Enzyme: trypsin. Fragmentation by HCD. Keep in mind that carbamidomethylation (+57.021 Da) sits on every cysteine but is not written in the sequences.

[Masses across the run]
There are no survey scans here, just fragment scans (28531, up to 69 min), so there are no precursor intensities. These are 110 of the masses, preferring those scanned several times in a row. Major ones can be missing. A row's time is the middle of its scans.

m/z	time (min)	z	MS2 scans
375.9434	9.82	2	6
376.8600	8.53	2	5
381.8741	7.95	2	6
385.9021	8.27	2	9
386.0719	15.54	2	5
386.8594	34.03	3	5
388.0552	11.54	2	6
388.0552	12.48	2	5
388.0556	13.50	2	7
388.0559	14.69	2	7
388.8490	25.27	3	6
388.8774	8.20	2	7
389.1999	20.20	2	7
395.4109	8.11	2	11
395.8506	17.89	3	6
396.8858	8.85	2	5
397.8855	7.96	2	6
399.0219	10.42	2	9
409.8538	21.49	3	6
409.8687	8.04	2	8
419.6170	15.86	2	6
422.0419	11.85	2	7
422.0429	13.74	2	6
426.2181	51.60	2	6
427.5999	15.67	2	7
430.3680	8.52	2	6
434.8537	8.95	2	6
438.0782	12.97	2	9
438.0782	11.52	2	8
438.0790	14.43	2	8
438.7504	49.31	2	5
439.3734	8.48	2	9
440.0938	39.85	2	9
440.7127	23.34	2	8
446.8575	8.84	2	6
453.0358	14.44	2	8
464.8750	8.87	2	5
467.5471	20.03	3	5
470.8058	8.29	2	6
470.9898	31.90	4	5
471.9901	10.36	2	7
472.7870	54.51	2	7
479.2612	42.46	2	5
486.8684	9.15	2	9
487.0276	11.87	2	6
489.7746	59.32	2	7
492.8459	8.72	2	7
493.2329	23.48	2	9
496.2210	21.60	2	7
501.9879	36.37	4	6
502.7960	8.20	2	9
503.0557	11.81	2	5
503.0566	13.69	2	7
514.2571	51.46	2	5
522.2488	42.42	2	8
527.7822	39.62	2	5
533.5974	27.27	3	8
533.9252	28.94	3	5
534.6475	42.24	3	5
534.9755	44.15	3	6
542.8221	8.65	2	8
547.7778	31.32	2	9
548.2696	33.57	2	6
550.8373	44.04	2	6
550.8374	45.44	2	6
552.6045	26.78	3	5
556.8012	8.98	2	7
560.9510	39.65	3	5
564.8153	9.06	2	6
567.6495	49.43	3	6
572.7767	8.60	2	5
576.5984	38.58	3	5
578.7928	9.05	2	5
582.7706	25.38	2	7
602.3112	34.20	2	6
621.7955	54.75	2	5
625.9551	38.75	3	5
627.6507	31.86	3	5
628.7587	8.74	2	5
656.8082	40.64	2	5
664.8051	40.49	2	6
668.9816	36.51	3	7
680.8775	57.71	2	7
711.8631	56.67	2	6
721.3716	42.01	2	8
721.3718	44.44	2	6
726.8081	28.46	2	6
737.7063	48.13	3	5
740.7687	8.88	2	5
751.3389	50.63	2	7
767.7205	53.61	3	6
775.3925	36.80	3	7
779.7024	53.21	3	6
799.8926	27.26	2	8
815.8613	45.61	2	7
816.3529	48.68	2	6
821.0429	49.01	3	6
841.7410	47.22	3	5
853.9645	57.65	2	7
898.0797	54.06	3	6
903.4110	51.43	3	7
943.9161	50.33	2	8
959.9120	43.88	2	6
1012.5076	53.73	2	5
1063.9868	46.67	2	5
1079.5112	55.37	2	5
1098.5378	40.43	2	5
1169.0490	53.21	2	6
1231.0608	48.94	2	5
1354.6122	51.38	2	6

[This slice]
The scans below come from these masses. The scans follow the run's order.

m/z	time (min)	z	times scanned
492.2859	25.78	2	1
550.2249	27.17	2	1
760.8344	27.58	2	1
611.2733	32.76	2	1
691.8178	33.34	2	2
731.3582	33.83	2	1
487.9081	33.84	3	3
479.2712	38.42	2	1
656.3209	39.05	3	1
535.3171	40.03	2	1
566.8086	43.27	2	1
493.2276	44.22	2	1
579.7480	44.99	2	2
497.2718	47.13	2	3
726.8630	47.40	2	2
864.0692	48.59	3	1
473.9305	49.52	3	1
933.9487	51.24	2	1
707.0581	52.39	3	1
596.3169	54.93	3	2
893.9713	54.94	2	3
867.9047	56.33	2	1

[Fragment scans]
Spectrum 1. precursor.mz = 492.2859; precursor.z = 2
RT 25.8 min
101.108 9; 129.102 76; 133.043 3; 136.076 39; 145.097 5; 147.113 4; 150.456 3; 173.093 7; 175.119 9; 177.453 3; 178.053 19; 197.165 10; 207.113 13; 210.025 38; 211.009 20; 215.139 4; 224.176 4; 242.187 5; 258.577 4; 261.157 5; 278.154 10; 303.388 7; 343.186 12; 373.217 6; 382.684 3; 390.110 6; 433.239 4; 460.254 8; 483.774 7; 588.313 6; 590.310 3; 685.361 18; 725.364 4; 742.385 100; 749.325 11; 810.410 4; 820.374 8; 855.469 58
Peptide call: KLGPQSPTR
Confidence in the match: 0.99
Interpreted peaks:
101.108 9 (a1); 129.102 76 (none); 133.043 3 (none); 136.076 39 (none); 145.097 5 (none); 147.113 4 (none); 150.456 3 (none); 173.093 7 (none); 175.119 9 (y1); 177.453 3 (none); 178.053 19 (none); 197.165 10 (none); 207.113 13 (none); 210.025 38 (none); 211.009 20 (none); 215.139 4 (none); 224.176 4 (b2-H2O); 242.187 5 (b2); 258.577 4 (none); 261.157 5 (none); 278.154 10 (none); 303.388 7 (none); 343.186 12 (y6++); 373.217 6 (y3); 382.684 3 (none); 390.110 6 (none); 433.239 4 (none); 460.254 8 (y4); 483.774 7 (p-NH3++); 588.313 6 (y5); 590.310 3 (none); 685.361 18 (y6); 725.364 4 (y7-NH3); 742.385 100 (y7); 749.325 11 (none); 810.410 4 (none); 820.374 8 (none); 855.469 58 (y8)

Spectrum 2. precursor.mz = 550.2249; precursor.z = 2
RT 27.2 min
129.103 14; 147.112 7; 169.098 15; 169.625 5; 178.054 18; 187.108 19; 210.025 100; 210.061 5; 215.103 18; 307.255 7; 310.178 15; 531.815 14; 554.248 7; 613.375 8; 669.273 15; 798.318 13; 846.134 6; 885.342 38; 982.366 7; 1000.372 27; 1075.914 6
Peptide call: VDSEDDEYK
Confidence in the match: 0.99
Interpreted peaks:
129.103 14 (y1-H2O); 147.112 7 (y1); 169.098 15 (none); 169.625 5 (none); 178.054 18 (none); 187.108 19 (a2); 210.025 100 (none); 210.061 5 (none); 215.103 18 (b2); 307.255 7 (none); 310.178 15 (y2); 531.815 14 (none); 554.248 7 (y4); 613.375 8 (none); 669.273 15 (y5); 798.318 13 (y6); 846.134 6 (none); 885.342 38 (y7); 982.366 7 (y8-H2O); 1000.372 27 (y8); 1075.914 6 (none)

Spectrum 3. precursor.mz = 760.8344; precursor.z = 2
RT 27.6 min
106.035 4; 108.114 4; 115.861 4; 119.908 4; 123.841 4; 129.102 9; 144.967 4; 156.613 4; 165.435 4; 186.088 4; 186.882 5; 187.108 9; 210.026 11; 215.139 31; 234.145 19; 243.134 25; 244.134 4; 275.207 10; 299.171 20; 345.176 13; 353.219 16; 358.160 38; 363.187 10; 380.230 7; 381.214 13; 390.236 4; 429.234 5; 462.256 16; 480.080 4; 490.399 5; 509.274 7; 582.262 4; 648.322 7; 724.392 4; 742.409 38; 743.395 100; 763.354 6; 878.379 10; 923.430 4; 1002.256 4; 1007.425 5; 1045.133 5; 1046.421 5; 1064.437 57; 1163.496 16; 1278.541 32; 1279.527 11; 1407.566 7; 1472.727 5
Peptide call: IEDVGEDDEEDKK
Confidence in the match: 0.98
Interpreted peaks:
106.035 4 (none); 108.114 4 (none); 115.861 4 (none); 119.908 4 (none); 123.841 4 (none); 129.102 9 (y1-H2O); 144.967 4 (none); 156.613 4 (none); 165.435 4 (none); 186.088 4 (none); 186.882 5 (none); 187.108 9 (none); 210.026 11 (none); 215.139 31 (a2); 234.145 19 (none); 243.134 25 (b2); 244.134 4 (none); 275.207 10 (y2); 299.171 20 (none); 345.176 13 (none); 353.219 16 (none); 358.160 38 (b3); 363.187 10 (none); 380.230 7 (none); 381.214 13 (none); 390.236 4 (y3); 429.234 5 (none); 462.256 16 (none); 480.080 4 (none); 490.399 5 (none); 509.274 7 (none); 582.262 4 (y10++); 648.322 7 (y5); 724.392 4 (none); 742.409 38 (none); 743.395 100 (none); 763.354 6 (y6); 878.379 10 (y7); 923.430 4 (none); 1002.256 4 (none); 1007.425 5 (y8); 1045.133 5 (none); 1046.421 5 (y9-H2O); 1064.437 57 (y9); 1163.496 16 (y10); 1278.541 32 (y11); 1279.527 11 (none); 1407.566 7 (y12); 1472.727 5 (none)

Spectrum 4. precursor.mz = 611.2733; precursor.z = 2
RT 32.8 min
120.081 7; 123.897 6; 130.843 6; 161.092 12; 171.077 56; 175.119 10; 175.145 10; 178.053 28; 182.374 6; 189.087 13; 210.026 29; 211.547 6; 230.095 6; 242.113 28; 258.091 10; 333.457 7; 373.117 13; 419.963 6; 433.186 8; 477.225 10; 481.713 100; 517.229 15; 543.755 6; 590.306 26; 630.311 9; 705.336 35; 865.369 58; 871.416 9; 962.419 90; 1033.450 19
Peptide call: TSAPCDLCAAR
Confidence in the match: 0.99
Interpreted peaks:
120.081 7 (none); 123.897 6 (none); 130.843 6 (none); 161.092 12 (a2); 171.077 56 (b2-H2O); 175.119 10 (y1); 175.145 10 (none); 178.053 28 (none); 182.374 6 (none); 189.087 13 (b2); 210.026 29 (none); 211.547 6 (none); 230.095 6 (internal PC-CO); 242.113 28 (b3-H2O); 258.091 10 (internal PC); 333.457 7 (none); 373.117 13 (internal PCD); 419.963 6 (none); 433.186 8 (y7++); 477.225 10 (y4); 481.713 100 (y8++); 517.229 15 (y9++); 543.755 6 (none); 590.306 26 (y5); 630.311 9 (none); 705.336 35 (y6); 865.369 58 (y7); 871.416 9 (none); 962.419 90 (y8); 1033.450 19 (y9)

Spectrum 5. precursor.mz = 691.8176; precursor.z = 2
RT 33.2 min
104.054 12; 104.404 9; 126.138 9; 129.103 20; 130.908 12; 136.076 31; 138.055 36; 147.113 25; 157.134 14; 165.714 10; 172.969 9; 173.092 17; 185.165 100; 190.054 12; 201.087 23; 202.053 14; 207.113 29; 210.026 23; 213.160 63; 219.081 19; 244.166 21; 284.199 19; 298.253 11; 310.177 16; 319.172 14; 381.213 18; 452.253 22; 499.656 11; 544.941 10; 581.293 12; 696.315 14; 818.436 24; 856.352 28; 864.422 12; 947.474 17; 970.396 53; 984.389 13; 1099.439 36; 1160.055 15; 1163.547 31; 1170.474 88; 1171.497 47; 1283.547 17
Peptide call: VLAENCDEAAYK
Confidence in the match: 0.99
Interpreted peaks:
104.054 12 (none); 104.404 9 (none); 126.138 9 (none); 129.103 20 (y1-H2O); 130.908 12 (none); 136.076 31 (Y immonium); 138.055 36 (none); 147.113 25 (y1); 157.134 14 (none); 165.714 10 (none); 172.969 9 (none); 173.092 17 (internal AE-CO); 185.165 100 (a2); 190.054 12 (none); 201.087 23 (internal AE); 202.053 14 (none); 207.113 29 (none); 210.026 23 (none); 213.160 63 (b2); 219.081 19 (none); 244.166 21 (none); 284.199 19 (b3); 298.253 11 (none); 310.177 16 (y2); 319.172 14 (none); 381.213 18 (y3); 452.253 22 (y4); 499.656 11 (none); 544.941 10 (none); 581.293 12 (y5); 696.315 14 (y6); 818.436 24 (none); 856.352 28 (y7); 864.422 12 (none); 947.474 17 (none); 970.396 53 (y8); 984.389 13 (none); 1099.439 36 (y9); 1160.055 15 (none); 1163.547 31 (none); 1170.474 88 (y10); 1171.497 47 (none); 1283.547 17 (y11)

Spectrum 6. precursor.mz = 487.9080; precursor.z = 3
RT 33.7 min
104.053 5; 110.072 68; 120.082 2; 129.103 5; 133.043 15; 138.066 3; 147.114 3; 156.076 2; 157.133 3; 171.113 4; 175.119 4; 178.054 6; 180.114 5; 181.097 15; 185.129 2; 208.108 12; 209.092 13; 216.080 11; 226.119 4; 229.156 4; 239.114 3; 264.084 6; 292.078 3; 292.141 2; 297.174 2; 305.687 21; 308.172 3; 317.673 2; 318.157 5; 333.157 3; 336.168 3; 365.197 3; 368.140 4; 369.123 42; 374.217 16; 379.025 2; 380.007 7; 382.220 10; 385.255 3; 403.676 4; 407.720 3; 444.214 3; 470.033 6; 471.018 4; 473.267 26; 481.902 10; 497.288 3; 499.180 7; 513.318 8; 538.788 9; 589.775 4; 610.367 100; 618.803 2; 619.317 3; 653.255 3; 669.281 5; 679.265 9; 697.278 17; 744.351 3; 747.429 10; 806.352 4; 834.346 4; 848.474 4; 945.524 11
Peptide call: QPCMPTHPQRPL
Confidence in the match: 0.99
Interpreted peaks:
104.053 5 (M immonium); 110.072 68 (H immonium); 120.082 2 (none); 129.103 5 (none); 133.043 15 (C(cam) immonium); 138.066 3 (none); 147.114 3 (none); 156.076 2 (none); 157.133 3 (none); 171.113 4 (none); 175.119 4 (none); 178.054 6 (none); 180.114 5 (none); 181.097 15 (none); 185.129 2 (none); 208.108 12 (b2-H2O); 209.092 13 (b2-NH3); 216.080 11 (none); 226.119 4 (b2); 229.156 4 (y2); 239.114 3 (internal TH); 264.084 6 (internal CM-CO); 292.078 3 (internal CM); 292.141 2 (none); 297.174 2 (y5-NH3++); 305.687 21 (y5++); 308.172 3 (none); 317.673 2 (none); 318.157 5 (internal PTH-H2O); 333.157 3 (none); 336.168 3 (internal PTH); 365.197 3 (none); 368.140 4 (b3-H2O); 369.123 42 (b3-NH3); 374.217 16 (y6++); 379.025 2 (none); 380.007 7 (none); 382.220 10 (internal PQR); 385.255 3 (y3); 403.676 4 (none); 407.720 3 (none); 444.214 3 (none); 470.033 6 (none); 471.018 4 (none); 473.267 26 (y8++); 481.902 10 (p-H2O+++); 497.288 3 (none); 499.180 7 (b4-H2O); 513.318 8 (y4); 538.788 9 (y9++); 589.775 4 (none); 610.367 100 (y5); 618.803 2 (y10++); 619.317 3 (none); 653.255 3 (none); 669.281 5 (none); 679.265 9 (none); 697.278 17 (b6-H2O); 744.351 3 (none); 747.429 10 (y6); 806.352 4 (none); 834.346 4 (b7-H2O); 848.474 4 (y7); 945.524 11 (y8)

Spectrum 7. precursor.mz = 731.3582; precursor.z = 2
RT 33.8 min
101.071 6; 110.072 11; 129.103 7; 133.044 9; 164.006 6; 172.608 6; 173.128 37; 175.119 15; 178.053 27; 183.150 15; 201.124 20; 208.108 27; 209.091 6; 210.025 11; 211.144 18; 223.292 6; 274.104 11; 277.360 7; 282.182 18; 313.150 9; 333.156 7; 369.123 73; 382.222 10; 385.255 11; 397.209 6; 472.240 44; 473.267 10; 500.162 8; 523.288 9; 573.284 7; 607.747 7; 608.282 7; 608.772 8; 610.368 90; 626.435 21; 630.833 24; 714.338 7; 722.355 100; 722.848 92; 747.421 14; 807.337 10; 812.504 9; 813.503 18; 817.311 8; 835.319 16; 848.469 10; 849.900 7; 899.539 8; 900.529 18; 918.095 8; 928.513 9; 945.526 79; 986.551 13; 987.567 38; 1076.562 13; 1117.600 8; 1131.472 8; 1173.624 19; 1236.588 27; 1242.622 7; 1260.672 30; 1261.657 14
Same neutral mass as scan 6, in a different charge state and at about the same time. Recurring here: scan 6's y3, y5, y6, y7, y8 and y8++.
Peptide call: QPCMPTHPQRPL
Confidence in the match: 0.99
Interpreted peaks:
101.071 6 (a1); 110.072 11 (H immonium); 129.103 7 (none); 133.044 9 (C(cam) immonium); 164.006 6 (none); 172.608 6 (none); 173.128 37 (none); 175.119 15 (none); 178.053 27 (none); 183.150 15 (none); 201.124 20 (none); 208.108 27 (b2-H2O); 209.091 6 (b2-NH3); 210.025 11 (none); 211.144 18 (y2-H2O); 223.292 6 (none); 274.104 11 (none); 277.360 7 (none); 282.182 18 (none); 313.150 9 (none); 333.156 7 (none); 369.123 73 (b3-NH3); 382.222 10 (none); 385.255 11 (y3); 397.209 6 (none); 472.240 44 (none); 473.267 10 (y8++); 500.162 8 (b4-NH3); 523.288 9 (none); 573.284 7 (none); 607.747 7 (none); 608.282 7 (b10-H2O++); 608.772 8 (b10-NH3++); 610.368 90 (y5); 626.435 21 (none); 630.833 24 (none); 714.338 7 (none); 722.355 100 (p-H2O++); 722.848 92 (p-NH3++); 747.421 14 (y6); 807.337 10 (none); 812.504 9 (none); 813.503 18 (none); 817.311 8 (none); 835.319 16 (b7-NH3); 848.469 10 (y7); 849.900 7 (none); 899.539 8 (none); 900.529 18 (none); 918.095 8 (none); 928.513 9 (y8-NH3); 945.526 79 (y8); 986.551 13 (none); 987.567 38 (none); 1076.562 13 (y9); 1117.600 8 (none); 1131.472 8 (none); 1173.624 19 (none); 1236.588 27 (y10); 1242.622 7 (none); 1260.672 30 (none); 1261.657 14 (none)

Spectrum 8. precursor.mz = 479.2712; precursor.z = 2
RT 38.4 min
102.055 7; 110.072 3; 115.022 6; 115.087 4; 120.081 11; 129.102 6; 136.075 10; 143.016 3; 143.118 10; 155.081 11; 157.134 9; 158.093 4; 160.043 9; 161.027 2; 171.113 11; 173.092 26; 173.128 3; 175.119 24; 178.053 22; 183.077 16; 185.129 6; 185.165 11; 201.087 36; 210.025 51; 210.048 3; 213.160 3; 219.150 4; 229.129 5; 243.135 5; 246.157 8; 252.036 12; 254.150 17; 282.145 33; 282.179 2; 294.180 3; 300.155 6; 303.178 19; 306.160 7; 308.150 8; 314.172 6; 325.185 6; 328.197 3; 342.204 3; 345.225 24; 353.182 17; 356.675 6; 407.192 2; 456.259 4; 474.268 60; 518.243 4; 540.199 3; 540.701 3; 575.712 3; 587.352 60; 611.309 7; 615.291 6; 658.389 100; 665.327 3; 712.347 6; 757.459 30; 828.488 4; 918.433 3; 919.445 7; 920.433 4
Peptide call: EAVALEVAR
Confidence in the match: 0.99
Interpreted peaks:
102.055 7 (a1); 110.072 3 (none); 115.022 6 (none); 115.087 4 (none); 120.081 11 (none); 129.102 6 (none); 136.075 10 (none); 143.016 3 (none); 143.118 10 (internal AV-CO); 155.081 11 (none); 157.134 9 (internal AL-CO); 158.093 4 (y1-NH3); 160.043 9 (none); 161.027 2 (none); 171.113 11 (internal AV); 173.092 26 (a2); 173.128 3 (none); 175.119 24 (y1); 178.053 22 (none); 183.077 16 (b2-H2O); 185.129 6 (internal AL); 185.165 11 (none); 201.087 36 (b2); 210.025 51 (none); 210.048 3 (none); 213.160 3 (none); 219.150 4 (none); 229.129 5 (y2-NH3); 243.135 5 (internal LE); 246.157 8 (y2); 252.036 12 (none); 254.150 17 (none); 282.145 33 (b3-H2O); 282.179 2 (none); 294.180 3 (y5++); 300.155 6 (b3); 303.178 19 (none); 306.160 7 (none); 308.150 8 (none); 314.172 6 (internal ALE); 325.185 6 (none); 328.197 3 (y3-NH3); 342.204 3 (internal LEV); 345.225 24 (y3); 353.182 17 (b4-H2O); 356.675 6 (none); 407.192 2 (none); 456.259 4 (y4-H2O); 474.268 60 (y4); 518.243 4 (none); 540.199 3 (none); 540.701 3 (none); 575.712 3 (none); 587.352 60 (y5); 611.309 7 (none); 615.291 6 (none); 658.389 100 (y6); 665.327 3 (none); 712.347 6 (none); 757.459 30 (y7); 828.488 4 (y8); 918.433 3 (none); 919.445 7 (none); 920.433 4 (none)

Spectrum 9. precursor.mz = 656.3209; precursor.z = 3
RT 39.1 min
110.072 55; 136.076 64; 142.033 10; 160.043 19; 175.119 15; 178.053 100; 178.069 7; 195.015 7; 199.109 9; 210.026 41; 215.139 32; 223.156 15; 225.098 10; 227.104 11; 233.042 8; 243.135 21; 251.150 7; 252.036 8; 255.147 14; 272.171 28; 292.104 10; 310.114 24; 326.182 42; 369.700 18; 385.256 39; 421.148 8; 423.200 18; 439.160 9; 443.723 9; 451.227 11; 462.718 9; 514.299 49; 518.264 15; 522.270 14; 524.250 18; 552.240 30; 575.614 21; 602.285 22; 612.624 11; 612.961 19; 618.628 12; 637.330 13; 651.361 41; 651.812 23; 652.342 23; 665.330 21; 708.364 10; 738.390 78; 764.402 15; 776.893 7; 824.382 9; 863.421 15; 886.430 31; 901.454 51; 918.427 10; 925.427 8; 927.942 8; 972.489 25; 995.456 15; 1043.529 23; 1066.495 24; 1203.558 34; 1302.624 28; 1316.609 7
Peptide call: IEGDHIVCAAYSHELPR
Confidence in the match: 0.99
Interpreted peaks:
110.072 55 (H immonium); 136.076 64 (Y immonium); 142.033 10 (none); 160.043 19 (none); 175.119 15 (y1); 178.053 100 (none); 178.069 7 (none); 195.015 7 (none); 199.109 9 (none); 210.026 41 (none); 215.139 32 (a2); 223.156 15 (internal HI-CO); 225.098 10 (internal SH); 227.104 11 (none); 233.042 8 (none); 243.135 21 (b2); 251.150 7 (internal HI); 252.036 8 (none); 255.147 14 (y2-NH3); 272.171 28 (y2); 292.104 10 (none); 310.114 24 (internal GDH); 326.182 42 (y5++); 369.700 18 (y6++); 385.256 39 (y3); 421.148 8 (none); 423.200 18 (internal GDHI); 439.160 9 (internal EGDH); 443.723 9 (none); 451.227 11 (y7++); 462.718 9 (b8++); 514.299 49 (y4); 518.264 15 (none); 522.270 14 (y9++); 524.250 18 (a5); 552.240 30 (b5); 575.614 21 (y15+++); 602.285 22 (y10++); 612.624 11 (none); 612.961 19 (none); 618.628 12 (y16+++); 637.330 13 (a6); 651.361 41 (y5); 651.812 23 (y11++); 652.342 23 (none); 665.330 21 (b6); 708.364 10 (y12++); 738.390 78 (y6); 764.402 15 (b7); 776.893 7 (y13++); 824.382 9 (none); 863.421 15 (none); 886.430 31 (none); 901.454 51 (y7); 918.427 10 (y16-H2O++); 925.427 8 (none); 927.942 8 (none); 972.489 25 (y8); 995.456 15 (b9); 1043.529 23 (y9); 1066.495 24 (b10); 1203.558 34 (y10); 1302.624 28 (y11); 1316.609 7 (b12)

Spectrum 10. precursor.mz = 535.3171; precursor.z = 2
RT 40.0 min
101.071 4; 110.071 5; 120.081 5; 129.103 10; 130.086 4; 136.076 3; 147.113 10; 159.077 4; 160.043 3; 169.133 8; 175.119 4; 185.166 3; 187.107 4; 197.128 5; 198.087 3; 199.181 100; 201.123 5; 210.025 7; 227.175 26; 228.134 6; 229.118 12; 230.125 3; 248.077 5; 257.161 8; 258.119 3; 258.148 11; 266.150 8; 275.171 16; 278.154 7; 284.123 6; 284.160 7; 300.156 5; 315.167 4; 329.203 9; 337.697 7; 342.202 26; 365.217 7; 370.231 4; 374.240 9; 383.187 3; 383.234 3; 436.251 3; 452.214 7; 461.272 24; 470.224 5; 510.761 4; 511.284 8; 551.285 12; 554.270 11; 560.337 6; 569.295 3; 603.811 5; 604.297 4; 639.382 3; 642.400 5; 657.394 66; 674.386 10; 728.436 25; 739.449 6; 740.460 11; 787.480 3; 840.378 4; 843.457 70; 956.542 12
Peptide call: LLDAPVSVQK
Confidence in the match: 0.99
Interpreted peaks:
101.071 4 (Q immonium); 110.071 5 (none); 120.081 5 (none); 129.103 10 (y1-H2O); 130.086 4 (y1-NH3); 136.076 3 (none); 147.113 10 (y1); 159.077 4 (none); 160.043 3 (none); 169.133 8 (internal PV-CO); 175.119 4 (none); 185.166 3 (none); 187.107 4 (internal VS); 197.128 5 (internal PV); 198.087 3 (none); 199.181 100 (a2); 201.123 5 (internal LD-CO); 210.025 7 (none); 227.175 26 (b2); 228.134 6 (internal VQ); 229.118 12 (internal LD); 230.125 3 (none); 248.077 5 (none); 257.161 8 (y2-H2O); 258.119 3 (none); 258.148 11 (y2-NH3); 266.150 8 (internal PVS-H2O); 275.171 16 (y2); 278.154 7 (none); 284.123 6 (internal DAP); 284.160 7 (internal PVS); 300.156 5 (internal LDA); 315.167 4 (internal SVQ); 329.203 9 (y6++); 337.697 7 (none); 342.202 26 (b3); 365.217 7 (none); 370.231 4 (none); 374.240 9 (y3); 383.187 3 (none); 383.234 3 (none); 436.251 3 (none); 452.214 7 (none); 461.272 24 (y4); 470.224 5 (none); 510.761 4 (none); 511.284 8 (internal PVSVQ); 551.285 12 (none); 554.270 11 (none); 560.337 6 (y5); 569.295 3 (none); 603.811 5 (none); 604.297 4 (none); 639.382 3 (y6-H2O); 642.400 5 (none); 657.394 66 (y6); 674.386 10 (none); 728.436 25 (y7); 739.449 6 (none); 740.460 11 (none); 787.480 3 (none); 840.378 4 (none); 843.457 70 (y8); 956.542 12 (y9)

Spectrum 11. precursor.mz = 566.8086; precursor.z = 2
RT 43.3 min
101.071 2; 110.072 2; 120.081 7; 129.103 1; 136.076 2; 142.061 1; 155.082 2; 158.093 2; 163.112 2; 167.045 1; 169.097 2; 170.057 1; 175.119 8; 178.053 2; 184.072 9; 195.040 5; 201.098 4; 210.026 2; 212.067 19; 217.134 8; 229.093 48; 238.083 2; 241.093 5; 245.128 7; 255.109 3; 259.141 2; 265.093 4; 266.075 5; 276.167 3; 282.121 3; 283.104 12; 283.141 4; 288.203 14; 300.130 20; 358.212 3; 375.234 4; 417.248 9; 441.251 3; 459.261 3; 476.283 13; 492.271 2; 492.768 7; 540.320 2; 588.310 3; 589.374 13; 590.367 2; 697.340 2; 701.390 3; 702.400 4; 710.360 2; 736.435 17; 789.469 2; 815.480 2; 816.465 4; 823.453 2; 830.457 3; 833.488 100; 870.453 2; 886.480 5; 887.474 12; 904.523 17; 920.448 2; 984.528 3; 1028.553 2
Peptide call: NNAPFLTVTR
Confidence in the match: 0.99
Interpreted peaks:
101.071 2 (none); 110.072 2 (none); 120.081 7 (F immonium); 129.103 1 (none); 136.076 2 (none); 142.061 1 (none); 155.082 2 (none); 158.093 2 (y1-NH3); 163.112 2 (none); 167.045 1 (none); 169.097 2 (internal AP); 170.057 1 (none); 175.119 8 (y1); 178.053 2 (none); 184.072 9 (none); 195.040 5 (none); 201.098 4 (a2); 210.026 2 (none); 212.067 19 (b2-NH3); 217.134 8 (internal PF-CO); 229.093 48 (b2); 238.083 2 (none); 241.093 5 (none); 245.128 7 (internal PF); 255.109 3 (none); 259.141 2 (y2-NH3); 265.093 4 (none); 266.075 5 (none); 276.167 3 (y2); 282.121 3 (b3-H2O); 283.104 12 (b3-NH3); 283.141 4 (internal NAP); 288.203 14 (none); 300.130 20 (b3); 358.212 3 (y3-NH3); 375.234 4 (y3); 417.248 9 (y7++); 441.251 3 (none); 459.261 3 (y4-NH3); 476.283 13 (y4); 492.271 2 (none); 492.768 7 (none); 540.320 2 (none); 588.310 3 (none); 589.374 13 (none); 590.367 2 (none); 697.340 2 (none); 701.390 3 (none); 702.400 4 (none); 710.360 2 (none); 736.435 17 (y6); 789.469 2 (none); 815.480 2 (y7-H2O); 816.465 4 (y7-NH3); 823.453 2 (none); 830.457 3 (none); 833.488 100 (y7); 870.453 2 (none); 886.480 5 (none); 887.474 12 (none); 904.523 17 (y8); 920.448 2 (none); 984.528 3 (none); 1028.553 2 (none)

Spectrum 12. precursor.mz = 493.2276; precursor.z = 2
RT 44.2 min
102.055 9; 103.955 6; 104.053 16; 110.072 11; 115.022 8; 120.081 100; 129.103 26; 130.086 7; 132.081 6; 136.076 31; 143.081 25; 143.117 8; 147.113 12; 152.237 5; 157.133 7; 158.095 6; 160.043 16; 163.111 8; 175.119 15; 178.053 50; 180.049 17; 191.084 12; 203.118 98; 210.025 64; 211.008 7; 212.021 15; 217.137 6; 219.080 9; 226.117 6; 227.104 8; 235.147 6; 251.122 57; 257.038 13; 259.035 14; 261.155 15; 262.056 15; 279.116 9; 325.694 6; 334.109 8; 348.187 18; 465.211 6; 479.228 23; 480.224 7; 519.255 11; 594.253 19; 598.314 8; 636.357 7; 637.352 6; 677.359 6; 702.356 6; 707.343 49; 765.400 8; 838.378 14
Peptide call: FMIDMSNK
Confidence in the match: 0.99
Interpreted peaks:
102.055 9 (none); 103.955 6 (none); 104.053 16 (M immonium); 110.072 11 (none); 115.022 8 (none); 120.081 100 (F immonium); 129.103 26 (y1-H2O); 130.086 7 (y1-NH3); 132.081 6 (none); 136.076 31 (none); 143.081 25 (none); 143.117 8 (none); 147.113 12 (y1); 152.237 5 (none); 157.133 7 (none); 158.095 6 (none); 160.043 16 (none); 163.111 8 (none); 175.119 15 (none); 178.053 50 (none); 180.049 17 (none); 191.084 12 (none); 203.118 98 (none); 210.025 64 (none); 211.008 7 (none); 212.021 15 (none); 217.137 6 (none); 219.080 9 (none); 226.117 6 (none); 227.104 8 (none); 235.147 6 (none); 251.122 57 (a2); 257.038 13 (none); 259.035 14 (none); 261.155 15 (y2); 262.056 15 (none); 279.116 9 (b2); 325.694 6 (none); 334.109 8 (internal DMS); 348.187 18 (y3); 465.211 6 (none); 479.228 23 (y4); 480.224 7 (none); 519.255 11 (none); 594.253 19 (y5); 598.314 8 (none); 636.357 7 (none); 637.352 6 (none); 677.359 6 (none); 702.356 6 (none); 707.343 49 (y6); 765.400 8 (none); 838.378 14 (y7)

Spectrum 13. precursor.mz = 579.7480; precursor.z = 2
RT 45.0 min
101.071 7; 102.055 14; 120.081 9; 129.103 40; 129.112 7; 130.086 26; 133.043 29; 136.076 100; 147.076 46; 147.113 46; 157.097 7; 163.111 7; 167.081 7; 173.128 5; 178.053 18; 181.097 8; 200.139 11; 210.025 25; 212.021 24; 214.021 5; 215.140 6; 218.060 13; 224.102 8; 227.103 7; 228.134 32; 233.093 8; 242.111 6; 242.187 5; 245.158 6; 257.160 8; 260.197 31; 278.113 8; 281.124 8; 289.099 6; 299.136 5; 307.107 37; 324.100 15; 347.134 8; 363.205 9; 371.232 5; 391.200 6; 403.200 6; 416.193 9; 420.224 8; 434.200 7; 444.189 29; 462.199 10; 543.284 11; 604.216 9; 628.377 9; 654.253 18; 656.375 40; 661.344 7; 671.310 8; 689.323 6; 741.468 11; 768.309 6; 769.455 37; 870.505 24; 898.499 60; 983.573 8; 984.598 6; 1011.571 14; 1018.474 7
Peptide call: GGLYGGPSYCGA
Confidence in the match: 0.99
Interpreted peaks:
101.071 7 (none); 102.055 14 (none); 120.081 9 (none); 129.103 40 (none); 129.112 7 (none); 130.086 26 (none); 133.043 29 (C(cam) immonium); 136.076 100 (Y immonium); 147.076 46 (y2); 147.113 46 (none); 157.097 7 (none); 163.111 7 (none); 167.081 7 (none); 173.128 5 (none); 178.053 18 (none); 181.097 8 (none); 200.139 11 (a3); 210.025 25 (none); 212.021 24 (none); 214.021 5 (none); 215.140 6 (none); 218.060 13 (none); 224.102 8 (internal GPS-H2O); 227.103 7 (none); 228.134 32 (b3); 233.093 8 (none); 242.111 6 (internal GPS); 242.187 5 (none); 245.158 6 (none); 257.160 8 (none); 260.197 31 (none); 278.113 8 (internal YGG); 281.124 8 (none); 289.099 6 (y3-H2O); 299.136 5 (internal GGPS); 307.107 37 (y3); 324.100 15 (none); 347.134 8 (none); 363.205 9 (a4); 371.232 5 (none); 391.200 6 (b4); 403.200 6 (none); 416.193 9 (none); 420.224 8 (none); 434.200 7 (none); 444.189 29 (none); 462.199 10 (none); 543.284 11 (none); 604.216 9 (none); 628.377 9 (none); 654.253 18 (y6); 656.375 40 (none); 661.344 7 (none); 671.310 8 (b8-H2O); 689.323 6 (b8); 741.468 11 (none); 768.309 6 (y8); 769.455 37 (none); 870.505 24 (none); 898.499 60 (none); 983.573 8 (none); 984.598 6 (none); 1011.571 14 (none); 1018.474 7 (none)

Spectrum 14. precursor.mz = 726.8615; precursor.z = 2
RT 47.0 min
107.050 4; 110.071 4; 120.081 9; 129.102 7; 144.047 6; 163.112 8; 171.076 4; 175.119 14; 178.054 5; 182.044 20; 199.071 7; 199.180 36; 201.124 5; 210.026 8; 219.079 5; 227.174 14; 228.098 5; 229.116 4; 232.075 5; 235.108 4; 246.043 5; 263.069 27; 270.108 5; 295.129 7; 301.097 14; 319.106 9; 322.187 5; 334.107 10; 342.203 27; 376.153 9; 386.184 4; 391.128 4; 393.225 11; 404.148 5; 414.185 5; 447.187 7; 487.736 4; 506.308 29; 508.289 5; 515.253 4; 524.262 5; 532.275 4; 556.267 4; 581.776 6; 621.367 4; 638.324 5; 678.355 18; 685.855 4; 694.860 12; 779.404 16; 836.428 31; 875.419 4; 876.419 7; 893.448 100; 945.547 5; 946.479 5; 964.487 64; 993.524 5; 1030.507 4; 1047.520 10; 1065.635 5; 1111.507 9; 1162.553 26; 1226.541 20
Peptide call: LLDM(ox)AGGTGDIAFR
Confidence in the match: 0.99
Interpreted peaks:
107.050 4 (none); 110.071 4 (none); 120.081 9 (F immonium); 129.102 7 (none); 144.047 6 (none); 163.112 8 (none); 171.076 4 (none); 175.119 14 (y1); 178.054 5 (none); 182.044 20 (none); 199.071 7 (none); 199.180 36 (a2); 201.124 5 (internal LD-CO); 210.026 8 (none); 219.079 5 (internal M(ox)A); 227.174 14 (b2); 228.098 5 (none); 229.116 4 (internal LD); 232.075 5 (none); 235.108 4 (none); 246.043 5 (none); 263.069 27 (internal DM(ox)); 270.108 5 (none); 295.129 7 (none); 301.097 14 (none); 319.106 9 (none); 322.187 5 (y2); 334.107 10 (internal DM(ox)A); 342.203 27 (b3); 376.153 9 (internal LDM(ox)); 386.184 4 (none); 391.128 4 (internal DM(ox)AG); 393.225 11 (y3); 404.148 5 (none); 414.185 5 (none); 447.187 7 (internal LDM(ox)A); 487.736 4 (none); 506.308 29 (y4); 508.289 5 (none); 515.253 4 (none); 524.262 5 (y11-CH4SO++); 532.275 4 (none); 556.267 4 (y11++); 581.776 6 (none); 621.367 4 (none); 638.324 5 (none); 678.355 18 (y6); 685.855 4 (none); 694.860 12 (p-CH4SO++); 779.404 16 (y7); 836.428 31 (y8); 875.419 4 (none); 876.419 7 (y9-NH3); 893.448 100 (y9); 945.547 5 (none); 946.479 5 (y10-H2O); 964.487 64 (y10); 993.524 5 (none); 1030.507 4 (none); 1047.520 10 (y11-CH4SO); 1065.635 5 (none); 1111.507 9 (y11); 1162.553 26 (y12-CH4SO); 1226.541 20 (y12)

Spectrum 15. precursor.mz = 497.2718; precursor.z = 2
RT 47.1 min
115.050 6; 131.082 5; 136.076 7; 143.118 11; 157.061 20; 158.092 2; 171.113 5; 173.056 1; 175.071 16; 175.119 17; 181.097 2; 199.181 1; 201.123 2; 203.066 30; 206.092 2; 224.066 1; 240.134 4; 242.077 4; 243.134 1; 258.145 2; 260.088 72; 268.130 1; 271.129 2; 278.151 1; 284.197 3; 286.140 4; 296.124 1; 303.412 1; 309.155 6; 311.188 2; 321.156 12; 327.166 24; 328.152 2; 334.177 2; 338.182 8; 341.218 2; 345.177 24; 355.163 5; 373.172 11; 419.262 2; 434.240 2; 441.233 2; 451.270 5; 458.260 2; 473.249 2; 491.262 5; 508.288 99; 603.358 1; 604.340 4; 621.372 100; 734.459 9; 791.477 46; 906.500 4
Peptide call: SDGLIGLYR
Confidence in the match: 0.99
Interpreted peaks:
115.050 6 (none); 131.082 5 (none); 136.076 7 (Y immonium); 143.118 11 (internal GL-CO); 157.061 20 (none); 158.092 2 (y1-NH3); 171.113 5 (internal GL); 173.056 1 (internal DG); 175.071 16 (a2); 175.119 17 (y1); 181.097 2 (none); 199.181 1 (none); 201.123 2 (none); 203.066 30 (b2); 206.092 2 (none); 224.066 1 (none); 240.134 4 (none); 242.077 4 (b3-H2O); 243.134 1 (none); 258.145 2 (none); 260.088 72 (b3); 268.130 1 (none); 271.129 2 (none); 278.151 1 (none); 284.197 3 (internal GLI); 286.140 4 (internal DGL); 296.124 1 (none); 303.412 1 (none); 309.155 6 (none); 311.188 2 (y5++); 321.156 12 (y2-NH3); 327.166 24 (none); 328.152 2 (none); 334.177 2 (internal GLY); 338.182 8 (y2); 341.218 2 (internal GLIG); 345.177 24 (a4); 355.163 5 (b4-H2O); 373.172 11 (b4); 419.262 2 (none); 434.240 2 (y3-NH3); 441.233 2 (none); 451.270 5 (y3); 458.260 2 (none); 473.249 2 (none); 491.262 5 (y4-NH3); 508.288 99 (y4); 603.358 1 (none); 604.340 4 (y5-NH3); 621.372 100 (y5); 734.459 9 (y6); 791.477 46 (y7); 906.500 4 (y8)

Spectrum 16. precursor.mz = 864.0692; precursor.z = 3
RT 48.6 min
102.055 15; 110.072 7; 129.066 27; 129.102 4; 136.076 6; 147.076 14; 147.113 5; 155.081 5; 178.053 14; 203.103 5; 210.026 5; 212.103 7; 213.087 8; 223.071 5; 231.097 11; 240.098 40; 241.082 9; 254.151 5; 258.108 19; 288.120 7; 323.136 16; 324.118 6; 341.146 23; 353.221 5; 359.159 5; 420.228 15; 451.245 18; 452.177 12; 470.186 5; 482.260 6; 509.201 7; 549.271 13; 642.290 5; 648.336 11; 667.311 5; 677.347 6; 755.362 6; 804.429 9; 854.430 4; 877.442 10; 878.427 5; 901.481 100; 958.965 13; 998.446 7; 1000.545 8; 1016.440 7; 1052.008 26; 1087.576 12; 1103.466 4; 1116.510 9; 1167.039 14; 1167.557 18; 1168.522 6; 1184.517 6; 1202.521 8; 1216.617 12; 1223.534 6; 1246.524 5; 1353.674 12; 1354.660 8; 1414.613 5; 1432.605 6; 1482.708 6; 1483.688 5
Peptide call: EQTEGEYSALEHESVPGVVECLK
Confidence in the match: 0.99
Interpreted peaks:
102.055 15 (a1); 110.072 7 (H immonium); 129.066 27 (none); 129.102 4 (y1-H2O); 136.076 6 (Y immonium); 147.076 14 (none); 147.113 5 (y1); 155.081 5 (internal PG); 178.053 14 (none); 203.103 5 (internal TE-CO); 210.026 5 (none); 212.103 7 (none); 213.087 8 (internal TE-H2O); 223.071 5 (none); 231.097 11 (internal TE); 240.098 40 (b2-H2O); 241.082 9 (b2-NH3); 254.151 5 (internal VPG); 258.108 19 (b2); 288.120 7 (internal TEG); 323.136 16 (none); 324.118 6 (none); 341.146 23 (b3-H2O); 353.221 5 (internal VPGV); 359.159 5 (b3); 420.228 15 (y3); 451.245 18 (y8++); 452.177 12 (none); 470.186 5 (b4-H2O); 482.260 6 (internal PGVVE); 509.201 7 (none); 549.271 13 (y4); 642.290 5 (internal PGVVEC); 648.336 11 (y5); 667.311 5 (none); 677.347 6 (y12++); 755.362 6 (none); 804.429 9 (y7); 854.430 4 (none); 877.442 10 (y16++); 878.427 5 (none); 901.481 100 (y8); 958.965 13 (y17++); 998.446 7 (none); 1000.545 8 (y9); 1016.440 7 (none); 1052.008 26 (y19++); 1087.576 12 (y10); 1103.466 4 (none); 1116.510 9 (y20++); 1167.039 14 (y21++); 1167.557 18 (none); 1168.522 6 (none); 1184.517 6 (none); 1202.521 8 (none); 1216.617 12 (y11); 1223.534 6 (none); 1246.524 5 (none); 1353.674 12 (y12); 1354.660 8 (none); 1414.613 5 (none); 1432.605 6 (none); 1482.708 6 (y13); 1483.688 5 (none)

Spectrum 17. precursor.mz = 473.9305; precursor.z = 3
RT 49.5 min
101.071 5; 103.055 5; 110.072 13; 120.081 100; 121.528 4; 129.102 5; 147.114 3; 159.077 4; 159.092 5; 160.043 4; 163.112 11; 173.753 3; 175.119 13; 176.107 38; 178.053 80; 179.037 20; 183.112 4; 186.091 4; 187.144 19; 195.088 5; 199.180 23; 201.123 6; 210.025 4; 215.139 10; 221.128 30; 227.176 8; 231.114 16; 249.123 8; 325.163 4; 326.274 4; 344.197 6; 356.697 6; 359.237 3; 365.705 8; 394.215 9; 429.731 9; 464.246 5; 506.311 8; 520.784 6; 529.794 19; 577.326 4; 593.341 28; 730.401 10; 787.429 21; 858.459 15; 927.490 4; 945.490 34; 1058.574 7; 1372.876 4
Peptide call: FTLLSAGHSFLAR
Confidence in the match: 0.99
Interpreted peaks:
101.071 5 (none); 103.055 5 (none); 110.072 13 (H immonium); 120.081 100 (F immonium); 121.528 4 (none); 129.102 5 (none); 147.114 3 (none); 159.077 4 (internal SA); 159.092 5 (none); 160.043 4 (none); 163.112 11 (none); 173.753 3 (none); 175.119 13 (y1); 176.107 38 (none); 178.053 80 (none); 179.037 20 (none); 183.112 4 (internal LS-H2O); 186.091 4 (none); 187.144 19 (internal TL-CO); 195.088 5 (internal GH); 199.180 23 (internal LL-CO); 201.123 6 (internal LS); 210.025 4 (none); 215.139 10 (internal TL); 221.128 30 (a2); 227.176 8 (internal LL); 231.114 16 (b2-H2O); 249.123 8 (b2); 325.163 4 (none); 326.274 4 (none); 344.197 6 (b3-H2O); 356.697 6 (y6-H2O++); 359.237 3 (y3); 365.705 8 (y6++); 394.215 9 (y7++); 429.731 9 (y8++); 464.246 5 (y9-H2O++); 506.311 8 (y4); 520.784 6 (y10-H2O++); 529.794 19 (y10++); 577.326 4 (y11-H2O++); 593.341 28 (y5); 730.401 10 (y6); 787.429 21 (y7); 858.459 15 (y8); 927.490 4 (none); 945.490 34 (y9); 1058.574 7 (y10); 1372.876 4 (none)

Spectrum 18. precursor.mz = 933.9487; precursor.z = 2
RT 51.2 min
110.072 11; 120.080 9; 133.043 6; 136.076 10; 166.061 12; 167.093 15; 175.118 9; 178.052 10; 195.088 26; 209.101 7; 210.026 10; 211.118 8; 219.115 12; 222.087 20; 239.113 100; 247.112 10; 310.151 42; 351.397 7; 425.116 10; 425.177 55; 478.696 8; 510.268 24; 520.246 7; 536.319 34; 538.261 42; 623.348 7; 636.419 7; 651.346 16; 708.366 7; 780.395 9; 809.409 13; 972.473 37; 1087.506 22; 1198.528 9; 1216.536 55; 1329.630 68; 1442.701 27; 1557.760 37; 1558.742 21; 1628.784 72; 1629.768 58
Peptide call: THADIIEDYTGDFITR
Confidence in the match: 0.99
Interpreted peaks:
110.072 11 (H immonium); 120.080 9 (F immonium); 133.043 6 (none); 136.076 10 (Y immonium); 166.061 12 (none); 167.093 15 (none); 175.118 9 (y1); 178.052 10 (none); 195.088 26 (none); 209.101 7 (internal HA); 210.026 10 (none); 211.118 8 (a2); 219.115 12 (none); 222.087 20 (none); 239.113 100 (b2); 247.112 10 (none); 310.151 42 (b3); 351.397 7 (none); 425.116 10 (none); 425.177 55 (b4); 478.696 8 (none); 510.268 24 (a5); 520.246 7 (b5-H2O); 536.319 34 (y4); 538.261 42 (b5); 623.348 7 (a6); 636.419 7 (none); 651.346 16 (b6); 708.366 7 (y6); 780.395 9 (b7); 809.409 13 (y7); 972.473 37 (y8); 1087.506 22 (y9); 1198.528 9 (b11-H2O); 1216.536 55 (b11); 1329.630 68 (y11); 1442.701 27 (y12); 1557.760 37 (y13); 1558.742 21 (none); 1628.784 72 (y14); 1629.768 58 (none)

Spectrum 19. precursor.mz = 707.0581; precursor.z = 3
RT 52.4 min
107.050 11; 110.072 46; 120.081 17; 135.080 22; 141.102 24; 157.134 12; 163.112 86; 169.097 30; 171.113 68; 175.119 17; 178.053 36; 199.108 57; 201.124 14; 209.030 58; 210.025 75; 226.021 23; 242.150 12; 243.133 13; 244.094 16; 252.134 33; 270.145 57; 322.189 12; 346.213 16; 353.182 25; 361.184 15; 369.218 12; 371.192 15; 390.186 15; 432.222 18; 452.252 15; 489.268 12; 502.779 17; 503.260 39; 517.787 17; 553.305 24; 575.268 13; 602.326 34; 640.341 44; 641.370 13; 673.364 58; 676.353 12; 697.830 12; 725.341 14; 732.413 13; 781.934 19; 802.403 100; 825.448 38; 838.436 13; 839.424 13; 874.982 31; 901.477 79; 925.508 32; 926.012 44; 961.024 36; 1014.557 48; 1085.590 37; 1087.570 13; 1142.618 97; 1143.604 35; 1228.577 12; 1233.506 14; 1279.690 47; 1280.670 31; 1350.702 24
Peptide call: TPATVSVLAHGALVEAVAAGER
Confidence in the match: 0.99
Interpreted peaks:
107.050 11 (none); 110.072 46 (H immonium); 120.081 17 (none); 135.080 22 (none); 141.102 24 (internal PA-CO); 157.134 12 (none); 163.112 86 (none); 169.097 30 (internal PA); 171.113 68 (a2); 175.119 17 (y1); 178.053 36 (none); 199.108 57 (b2); 201.124 14 (internal TV); 209.030 58 (none); 210.025 75 (none); 226.021 23 (none); 242.150 12 (a3); 243.133 13 (none); 244.094 16 (none); 252.134 33 (y5++); 270.145 57 (b3); 322.189 12 (internal LAH); 346.213 16 (none); 353.182 25 (b4-H2O); 361.184 15 (y3); 369.218 12 (none); 371.192 15 (b4); 390.186 15 (none); 432.222 18 (y4); 452.252 15 (b5-H2O); 489.268 12 (b10++); 502.779 17 (none); 503.260 39 (y5); 517.787 17 (b11++); 553.305 24 (b12++); 575.268 13 (none); 602.326 34 (y6); 640.341 44 (y13++); 641.370 13 (none); 673.364 58 (y7); 676.353 12 (none); 697.830 12 (none); 725.341 14 (none); 732.413 13 (y15++); 781.934 19 (y16++); 802.403 100 (y8); 825.448 38 (y17++); 838.436 13 (none); 839.424 13 (none); 874.982 31 (y18++); 901.477 79 (y9); 925.508 32 (y19++); 926.012 44 (y19++ M+1); 961.024 36 (y20++); 1014.557 48 (y10); 1085.590 37 (y11); 1087.570 13 (b12-H2O); 1142.618 97 (y12); 1143.604 35 (none); 1228.577 12 (none); 1233.506 14 (none); 1279.690 47 (y13); 1280.670 31 (none); 1350.702 24 (y14)

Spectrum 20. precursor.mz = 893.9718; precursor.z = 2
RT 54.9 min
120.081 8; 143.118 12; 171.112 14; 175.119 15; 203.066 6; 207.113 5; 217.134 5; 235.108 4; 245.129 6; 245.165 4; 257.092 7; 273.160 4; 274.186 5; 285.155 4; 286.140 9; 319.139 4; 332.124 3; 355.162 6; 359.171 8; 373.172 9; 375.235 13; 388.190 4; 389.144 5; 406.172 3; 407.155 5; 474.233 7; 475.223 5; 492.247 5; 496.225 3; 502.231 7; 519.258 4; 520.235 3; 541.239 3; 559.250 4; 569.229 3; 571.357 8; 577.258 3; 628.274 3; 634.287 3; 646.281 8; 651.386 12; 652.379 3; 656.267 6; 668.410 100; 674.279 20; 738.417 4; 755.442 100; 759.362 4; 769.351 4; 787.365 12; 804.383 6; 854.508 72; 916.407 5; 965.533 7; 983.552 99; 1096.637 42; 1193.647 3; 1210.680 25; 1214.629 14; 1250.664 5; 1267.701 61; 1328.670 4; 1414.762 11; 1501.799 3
Peptide call: GLDSFGNLEVSPPVTVR
Confidence in the match: 0.99
Interpreted peaks:
120.081 8 (F immonium); 143.118 12 (a2); 171.112 14 (b2); 175.119 15 (y1); 203.066 6 (internal DS); 207.113 5 (internal SF-CO); 217.134 5 (none); 235.108 4 (internal SF); 245.129 6 (none); 245.165 4 (none); 257.092 7 (none); 273.160 4 (none); 274.186 5 (y2); 285.155 4 (internal GNL); 286.140 9 (b3); 319.139 4 (internal FGN); 332.124 3 (none); 355.162 6 (b4-H2O); 359.171 8 (none); 373.172 9 (b4); 375.235 13 (y3); 388.190 4 (none); 389.144 5 (none); 406.172 3 (internal SFGN); 407.155 5 (internal DSFG); 474.233 7 (none); 475.223 5 (none); 492.247 5 (a5); 496.225 3 (none); 502.231 7 (b5-H2O); 519.258 4 (none); 520.235 3 (b5); 541.239 3 (none); 559.250 4 (b6-H2O); 569.229 3 (none); 571.357 8 (y5); 577.258 3 (b6); 628.274 3 (none); 634.287 3 (none); 646.281 8 (none); 651.386 12 (y6-NH3); 652.379 3 (none); 656.267 6 (none); 668.410 100 (y6); 674.279 20 (b7-NH3); 738.417 4 (y7-NH3); 755.442 100 (y7); 759.362 4 (none); 769.351 4 (none); 787.365 12 (b8-NH3); 804.383 6 (b8); 854.508 72 (y8); 916.407 5 (b9-NH3); 965.533 7 (y9-H2O); 983.552 99 (y9); 1096.637 42 (y10); 1193.647 3 (y11-NH3); 1210.680 25 (y11); 1214.629 14 (none); 1250.664 5 (y12-NH3); 1267.701 61 (y12); 1328.670 4 (none); 1414.762 11 (y13); 1501.799 3 (y14)

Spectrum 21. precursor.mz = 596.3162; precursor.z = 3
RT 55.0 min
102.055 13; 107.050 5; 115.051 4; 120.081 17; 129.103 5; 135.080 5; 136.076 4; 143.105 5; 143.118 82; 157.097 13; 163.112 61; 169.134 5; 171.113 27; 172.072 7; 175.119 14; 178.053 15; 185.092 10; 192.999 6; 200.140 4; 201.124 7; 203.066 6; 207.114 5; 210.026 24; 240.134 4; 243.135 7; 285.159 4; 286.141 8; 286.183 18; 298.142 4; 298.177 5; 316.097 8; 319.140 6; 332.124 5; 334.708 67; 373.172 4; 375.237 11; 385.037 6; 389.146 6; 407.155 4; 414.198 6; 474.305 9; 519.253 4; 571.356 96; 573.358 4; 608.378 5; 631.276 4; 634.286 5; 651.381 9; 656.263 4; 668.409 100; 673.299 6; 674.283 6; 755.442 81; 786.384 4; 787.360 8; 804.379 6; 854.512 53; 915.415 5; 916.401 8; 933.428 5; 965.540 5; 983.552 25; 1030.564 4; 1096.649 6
The same neutral mass as scan 20, at another charge and at about the same time. Recurring here: that scan's b4, y1, y3, y5, y6, y7, y8 and y9.
Peptide call: GLDSFGNLEVSPPVTVR
Confidence in the match: 0.99
Interpreted peaks:
102.055 13 (E immonium); 107.050 5 (none); 115.051 4 (none); 120.081 17 (F immonium); 129.103 5 (none); 135.080 5 (none); 136.076 4 (none); 143.105 5 (none); 143.118 82 (a2); 157.097 13 (internal SP-CO); 163.112 61 (none); 169.134 5 (none); 171.113 27 (b2); 172.072 7 (internal GN); 175.119 14 (y1); 178.053 15 (none); 185.092 10 (internal SP); 192.999 6 (none); 200.140 4 (none); 201.124 7 (internal VT); 203.066 6 (internal DS); 207.114 5 (none); 210.026 24 (none); 240.134 4 (none); 243.135 7 (internal LE); 285.159 4 (internal GNL); 286.141 8 (b3); 286.183 18 (y5++); 298.142 4 (none); 298.177 5 (internal PVT); 316.097 8 (none); 319.140 6 (internal FGN); 332.124 5 (none); 334.708 67 (y6++); 373.172 4 (b4); 375.237 11 (y3); 385.037 6 (none); 389.146 6 (none); 407.155 4 (internal DSFG); 414.198 6 (internal GNLE); 474.305 9 (y4); 519.253 4 (none); 571.356 96 (y5); 573.358 4 (none); 608.378 5 (none); 631.276 4 (none); 634.286 5 (none); 651.381 9 (y6-NH3); 656.263 4 (none); 668.409 100 (y6); 673.299 6 (b7-H2O); 674.283 6 (b7-NH3); 755.442 81 (y7); 786.384 4 (b8-H2O); 787.360 8 (b8-NH3); 804.379 6 (none); 854.512 53 (y8); 915.415 5 (b9-H2O); 916.401 8 (b9-NH3); 933.428 5 (b9); 965.540 5 (y9-H2O); 983.552 25 (y9); 1030.564 4 (none); 1096.649 6 (none)

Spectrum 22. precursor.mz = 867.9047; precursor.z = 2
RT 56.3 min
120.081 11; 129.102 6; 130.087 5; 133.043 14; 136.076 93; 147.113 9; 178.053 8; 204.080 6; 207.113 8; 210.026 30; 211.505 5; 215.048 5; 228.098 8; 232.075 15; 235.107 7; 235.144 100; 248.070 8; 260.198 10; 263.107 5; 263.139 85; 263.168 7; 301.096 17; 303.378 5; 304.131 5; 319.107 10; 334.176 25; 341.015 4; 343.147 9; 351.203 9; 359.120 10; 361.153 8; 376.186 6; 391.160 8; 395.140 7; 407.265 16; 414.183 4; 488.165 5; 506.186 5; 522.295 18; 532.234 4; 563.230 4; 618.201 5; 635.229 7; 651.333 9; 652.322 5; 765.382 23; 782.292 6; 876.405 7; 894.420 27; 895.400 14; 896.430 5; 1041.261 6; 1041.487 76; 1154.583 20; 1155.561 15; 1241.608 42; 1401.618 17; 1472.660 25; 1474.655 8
Peptide call: VYACSIFENEDFLK
Confidence in the match: 0.99
Interpreted peaks:
120.081 11 (F immonium); 129.102 6 (y1-H2O); 130.087 5 (y1-NH3); 133.043 14 (C(cam) immonium); 136.076 93 (Y immonium); 147.113 9 (y1); 178.053 8 (none); 204.080 6 (internal AC-CO); 207.113 8 (internal YA-CO); 210.026 30 (none); 211.505 5 (none); 215.048 5 (none); 228.098 8 (none); 232.075 15 (internal AC); 235.107 7 (internal YA); 235.144 100 (a2); 248.070 8 (internal CS); 260.198 10 (y2); 263.107 5 (none); 263.139 85 (b2); 263.168 7 (none); 301.096 17 (internal ACS-H2O); 303.378 5 (none); 304.131 5 (none); 319.107 10 (internal ACS); 334.176 25 (b3); 341.015 4 (none); 343.147 9 (none); 351.203 9 (none); 359.120 10 (internal NED); 361.153 8 (internal CSI); 376.186 6 (internal DFL); 391.160 8 (internal FEN); 395.140 7 (internal YAC); 407.265 16 (y3); 414.183 4 (none); 488.165 5 (internal ENED); 506.186 5 (internal NEDF); 522.295 18 (y4); 532.234 4 (none); 563.230 4 (b5-H2O); 618.201 5 (none); 635.229 7 (none); 651.333 9 (y5); 652.322 5 (none); 765.382 23 (y6); 782.292 6 (none); 876.405 7 (y7-H2O); 894.420 27 (y7); 895.400 14 (none); 896.430 5 (none); 1041.261 6 (none); 1041.487 76 (y8); 1154.583 20 (y9); 1155.561 15 (none); 1241.608 42 (y10); 1401.618 17 (y11); 1472.660 25 (y12); 1474.655 8 (none)

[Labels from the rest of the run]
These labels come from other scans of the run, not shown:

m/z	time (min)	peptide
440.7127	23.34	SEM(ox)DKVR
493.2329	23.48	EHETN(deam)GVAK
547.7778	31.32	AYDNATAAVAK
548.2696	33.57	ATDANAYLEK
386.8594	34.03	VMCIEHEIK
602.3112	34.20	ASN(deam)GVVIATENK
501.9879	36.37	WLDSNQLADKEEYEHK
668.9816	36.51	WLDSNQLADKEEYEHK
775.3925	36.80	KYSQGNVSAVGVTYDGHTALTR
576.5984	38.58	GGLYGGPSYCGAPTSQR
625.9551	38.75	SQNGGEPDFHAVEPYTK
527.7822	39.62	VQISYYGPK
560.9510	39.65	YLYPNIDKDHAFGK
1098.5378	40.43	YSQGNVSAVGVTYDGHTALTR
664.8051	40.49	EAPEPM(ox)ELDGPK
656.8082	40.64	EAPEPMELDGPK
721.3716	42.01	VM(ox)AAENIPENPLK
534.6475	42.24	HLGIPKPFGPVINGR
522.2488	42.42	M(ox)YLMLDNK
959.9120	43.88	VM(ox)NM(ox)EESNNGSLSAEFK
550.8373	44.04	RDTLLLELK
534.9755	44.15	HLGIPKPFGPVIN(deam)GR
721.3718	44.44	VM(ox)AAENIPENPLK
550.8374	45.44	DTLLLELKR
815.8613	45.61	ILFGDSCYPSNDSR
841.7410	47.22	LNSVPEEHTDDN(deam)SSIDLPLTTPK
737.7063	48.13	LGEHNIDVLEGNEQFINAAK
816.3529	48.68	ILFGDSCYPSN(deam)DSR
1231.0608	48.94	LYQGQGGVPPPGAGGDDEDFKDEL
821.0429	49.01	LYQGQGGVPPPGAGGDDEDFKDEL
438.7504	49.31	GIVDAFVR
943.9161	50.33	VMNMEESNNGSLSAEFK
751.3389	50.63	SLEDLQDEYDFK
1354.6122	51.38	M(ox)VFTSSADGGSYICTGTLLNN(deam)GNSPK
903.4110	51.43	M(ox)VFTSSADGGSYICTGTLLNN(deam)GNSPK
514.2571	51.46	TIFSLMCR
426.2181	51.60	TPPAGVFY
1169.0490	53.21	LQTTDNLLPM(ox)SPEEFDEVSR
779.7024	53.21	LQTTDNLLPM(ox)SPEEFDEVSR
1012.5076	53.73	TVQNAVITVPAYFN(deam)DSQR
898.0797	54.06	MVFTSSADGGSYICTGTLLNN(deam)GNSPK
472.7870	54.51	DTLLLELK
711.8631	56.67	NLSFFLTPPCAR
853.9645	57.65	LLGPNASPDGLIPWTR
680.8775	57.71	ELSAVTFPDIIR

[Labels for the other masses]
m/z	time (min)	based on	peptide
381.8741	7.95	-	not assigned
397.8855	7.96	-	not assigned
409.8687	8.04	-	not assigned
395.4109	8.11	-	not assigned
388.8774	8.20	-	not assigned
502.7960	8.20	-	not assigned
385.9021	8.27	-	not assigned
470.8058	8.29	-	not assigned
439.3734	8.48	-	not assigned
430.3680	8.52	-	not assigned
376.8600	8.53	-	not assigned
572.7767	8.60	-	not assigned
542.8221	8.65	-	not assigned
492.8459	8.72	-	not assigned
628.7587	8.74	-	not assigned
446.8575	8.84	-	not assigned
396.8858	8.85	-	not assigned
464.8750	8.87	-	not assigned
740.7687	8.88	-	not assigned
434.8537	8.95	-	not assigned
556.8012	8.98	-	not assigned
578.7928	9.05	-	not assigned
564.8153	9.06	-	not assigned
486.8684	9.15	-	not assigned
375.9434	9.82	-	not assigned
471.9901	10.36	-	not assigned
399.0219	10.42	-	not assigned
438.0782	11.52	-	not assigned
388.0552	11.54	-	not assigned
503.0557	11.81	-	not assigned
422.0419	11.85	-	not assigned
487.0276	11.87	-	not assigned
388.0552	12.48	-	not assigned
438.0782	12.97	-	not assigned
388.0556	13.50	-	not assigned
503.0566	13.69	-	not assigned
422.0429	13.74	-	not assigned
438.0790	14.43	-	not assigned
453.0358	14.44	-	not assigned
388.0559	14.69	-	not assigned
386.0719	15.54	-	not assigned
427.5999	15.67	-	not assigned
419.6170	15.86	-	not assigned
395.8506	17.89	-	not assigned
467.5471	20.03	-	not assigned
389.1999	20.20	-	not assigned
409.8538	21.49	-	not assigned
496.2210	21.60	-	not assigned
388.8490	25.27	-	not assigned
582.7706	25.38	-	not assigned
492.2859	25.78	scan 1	KLGPQSPTR
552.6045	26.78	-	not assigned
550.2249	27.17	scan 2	VDSEDDEYK
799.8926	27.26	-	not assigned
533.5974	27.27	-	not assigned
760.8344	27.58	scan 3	IEDVGEDDEEDKK
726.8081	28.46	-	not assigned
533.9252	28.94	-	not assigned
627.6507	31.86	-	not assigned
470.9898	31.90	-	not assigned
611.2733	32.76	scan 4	TSAPCDLCAAR
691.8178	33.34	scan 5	VLAENCDEAAYK
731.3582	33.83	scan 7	QPCMPTHPQRPL
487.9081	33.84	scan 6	QPCMPTHPQRPL
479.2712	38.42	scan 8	EAVALEVAR
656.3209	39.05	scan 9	IEGDHIVCAAYSHELPR
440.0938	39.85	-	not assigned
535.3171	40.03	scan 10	LLDAPVSVQK
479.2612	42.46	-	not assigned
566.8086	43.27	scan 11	NNAPFLTVTR
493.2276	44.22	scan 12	FMIDMSNK
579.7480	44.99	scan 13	GGLYGGPSYCGA
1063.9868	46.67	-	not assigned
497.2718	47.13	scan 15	SDGLIGLYR
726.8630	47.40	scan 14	LLDM(ox)AGGTGDIAFR
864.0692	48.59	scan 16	EQTEGEYSALEHESVPGVVECLK
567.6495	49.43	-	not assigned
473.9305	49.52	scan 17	FTLLSAGHSFLAR
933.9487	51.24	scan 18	THADIIEDYTGDFITR
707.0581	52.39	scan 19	TPATVSVLAHGALVEAVAAGER
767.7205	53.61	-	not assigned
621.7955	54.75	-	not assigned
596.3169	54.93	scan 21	GLDSFGNLEVSPPVTVR
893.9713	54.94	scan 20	GLDSFGNLEVSPPVTVR
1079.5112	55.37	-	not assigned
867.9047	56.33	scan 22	VYACSIFENEDFLK
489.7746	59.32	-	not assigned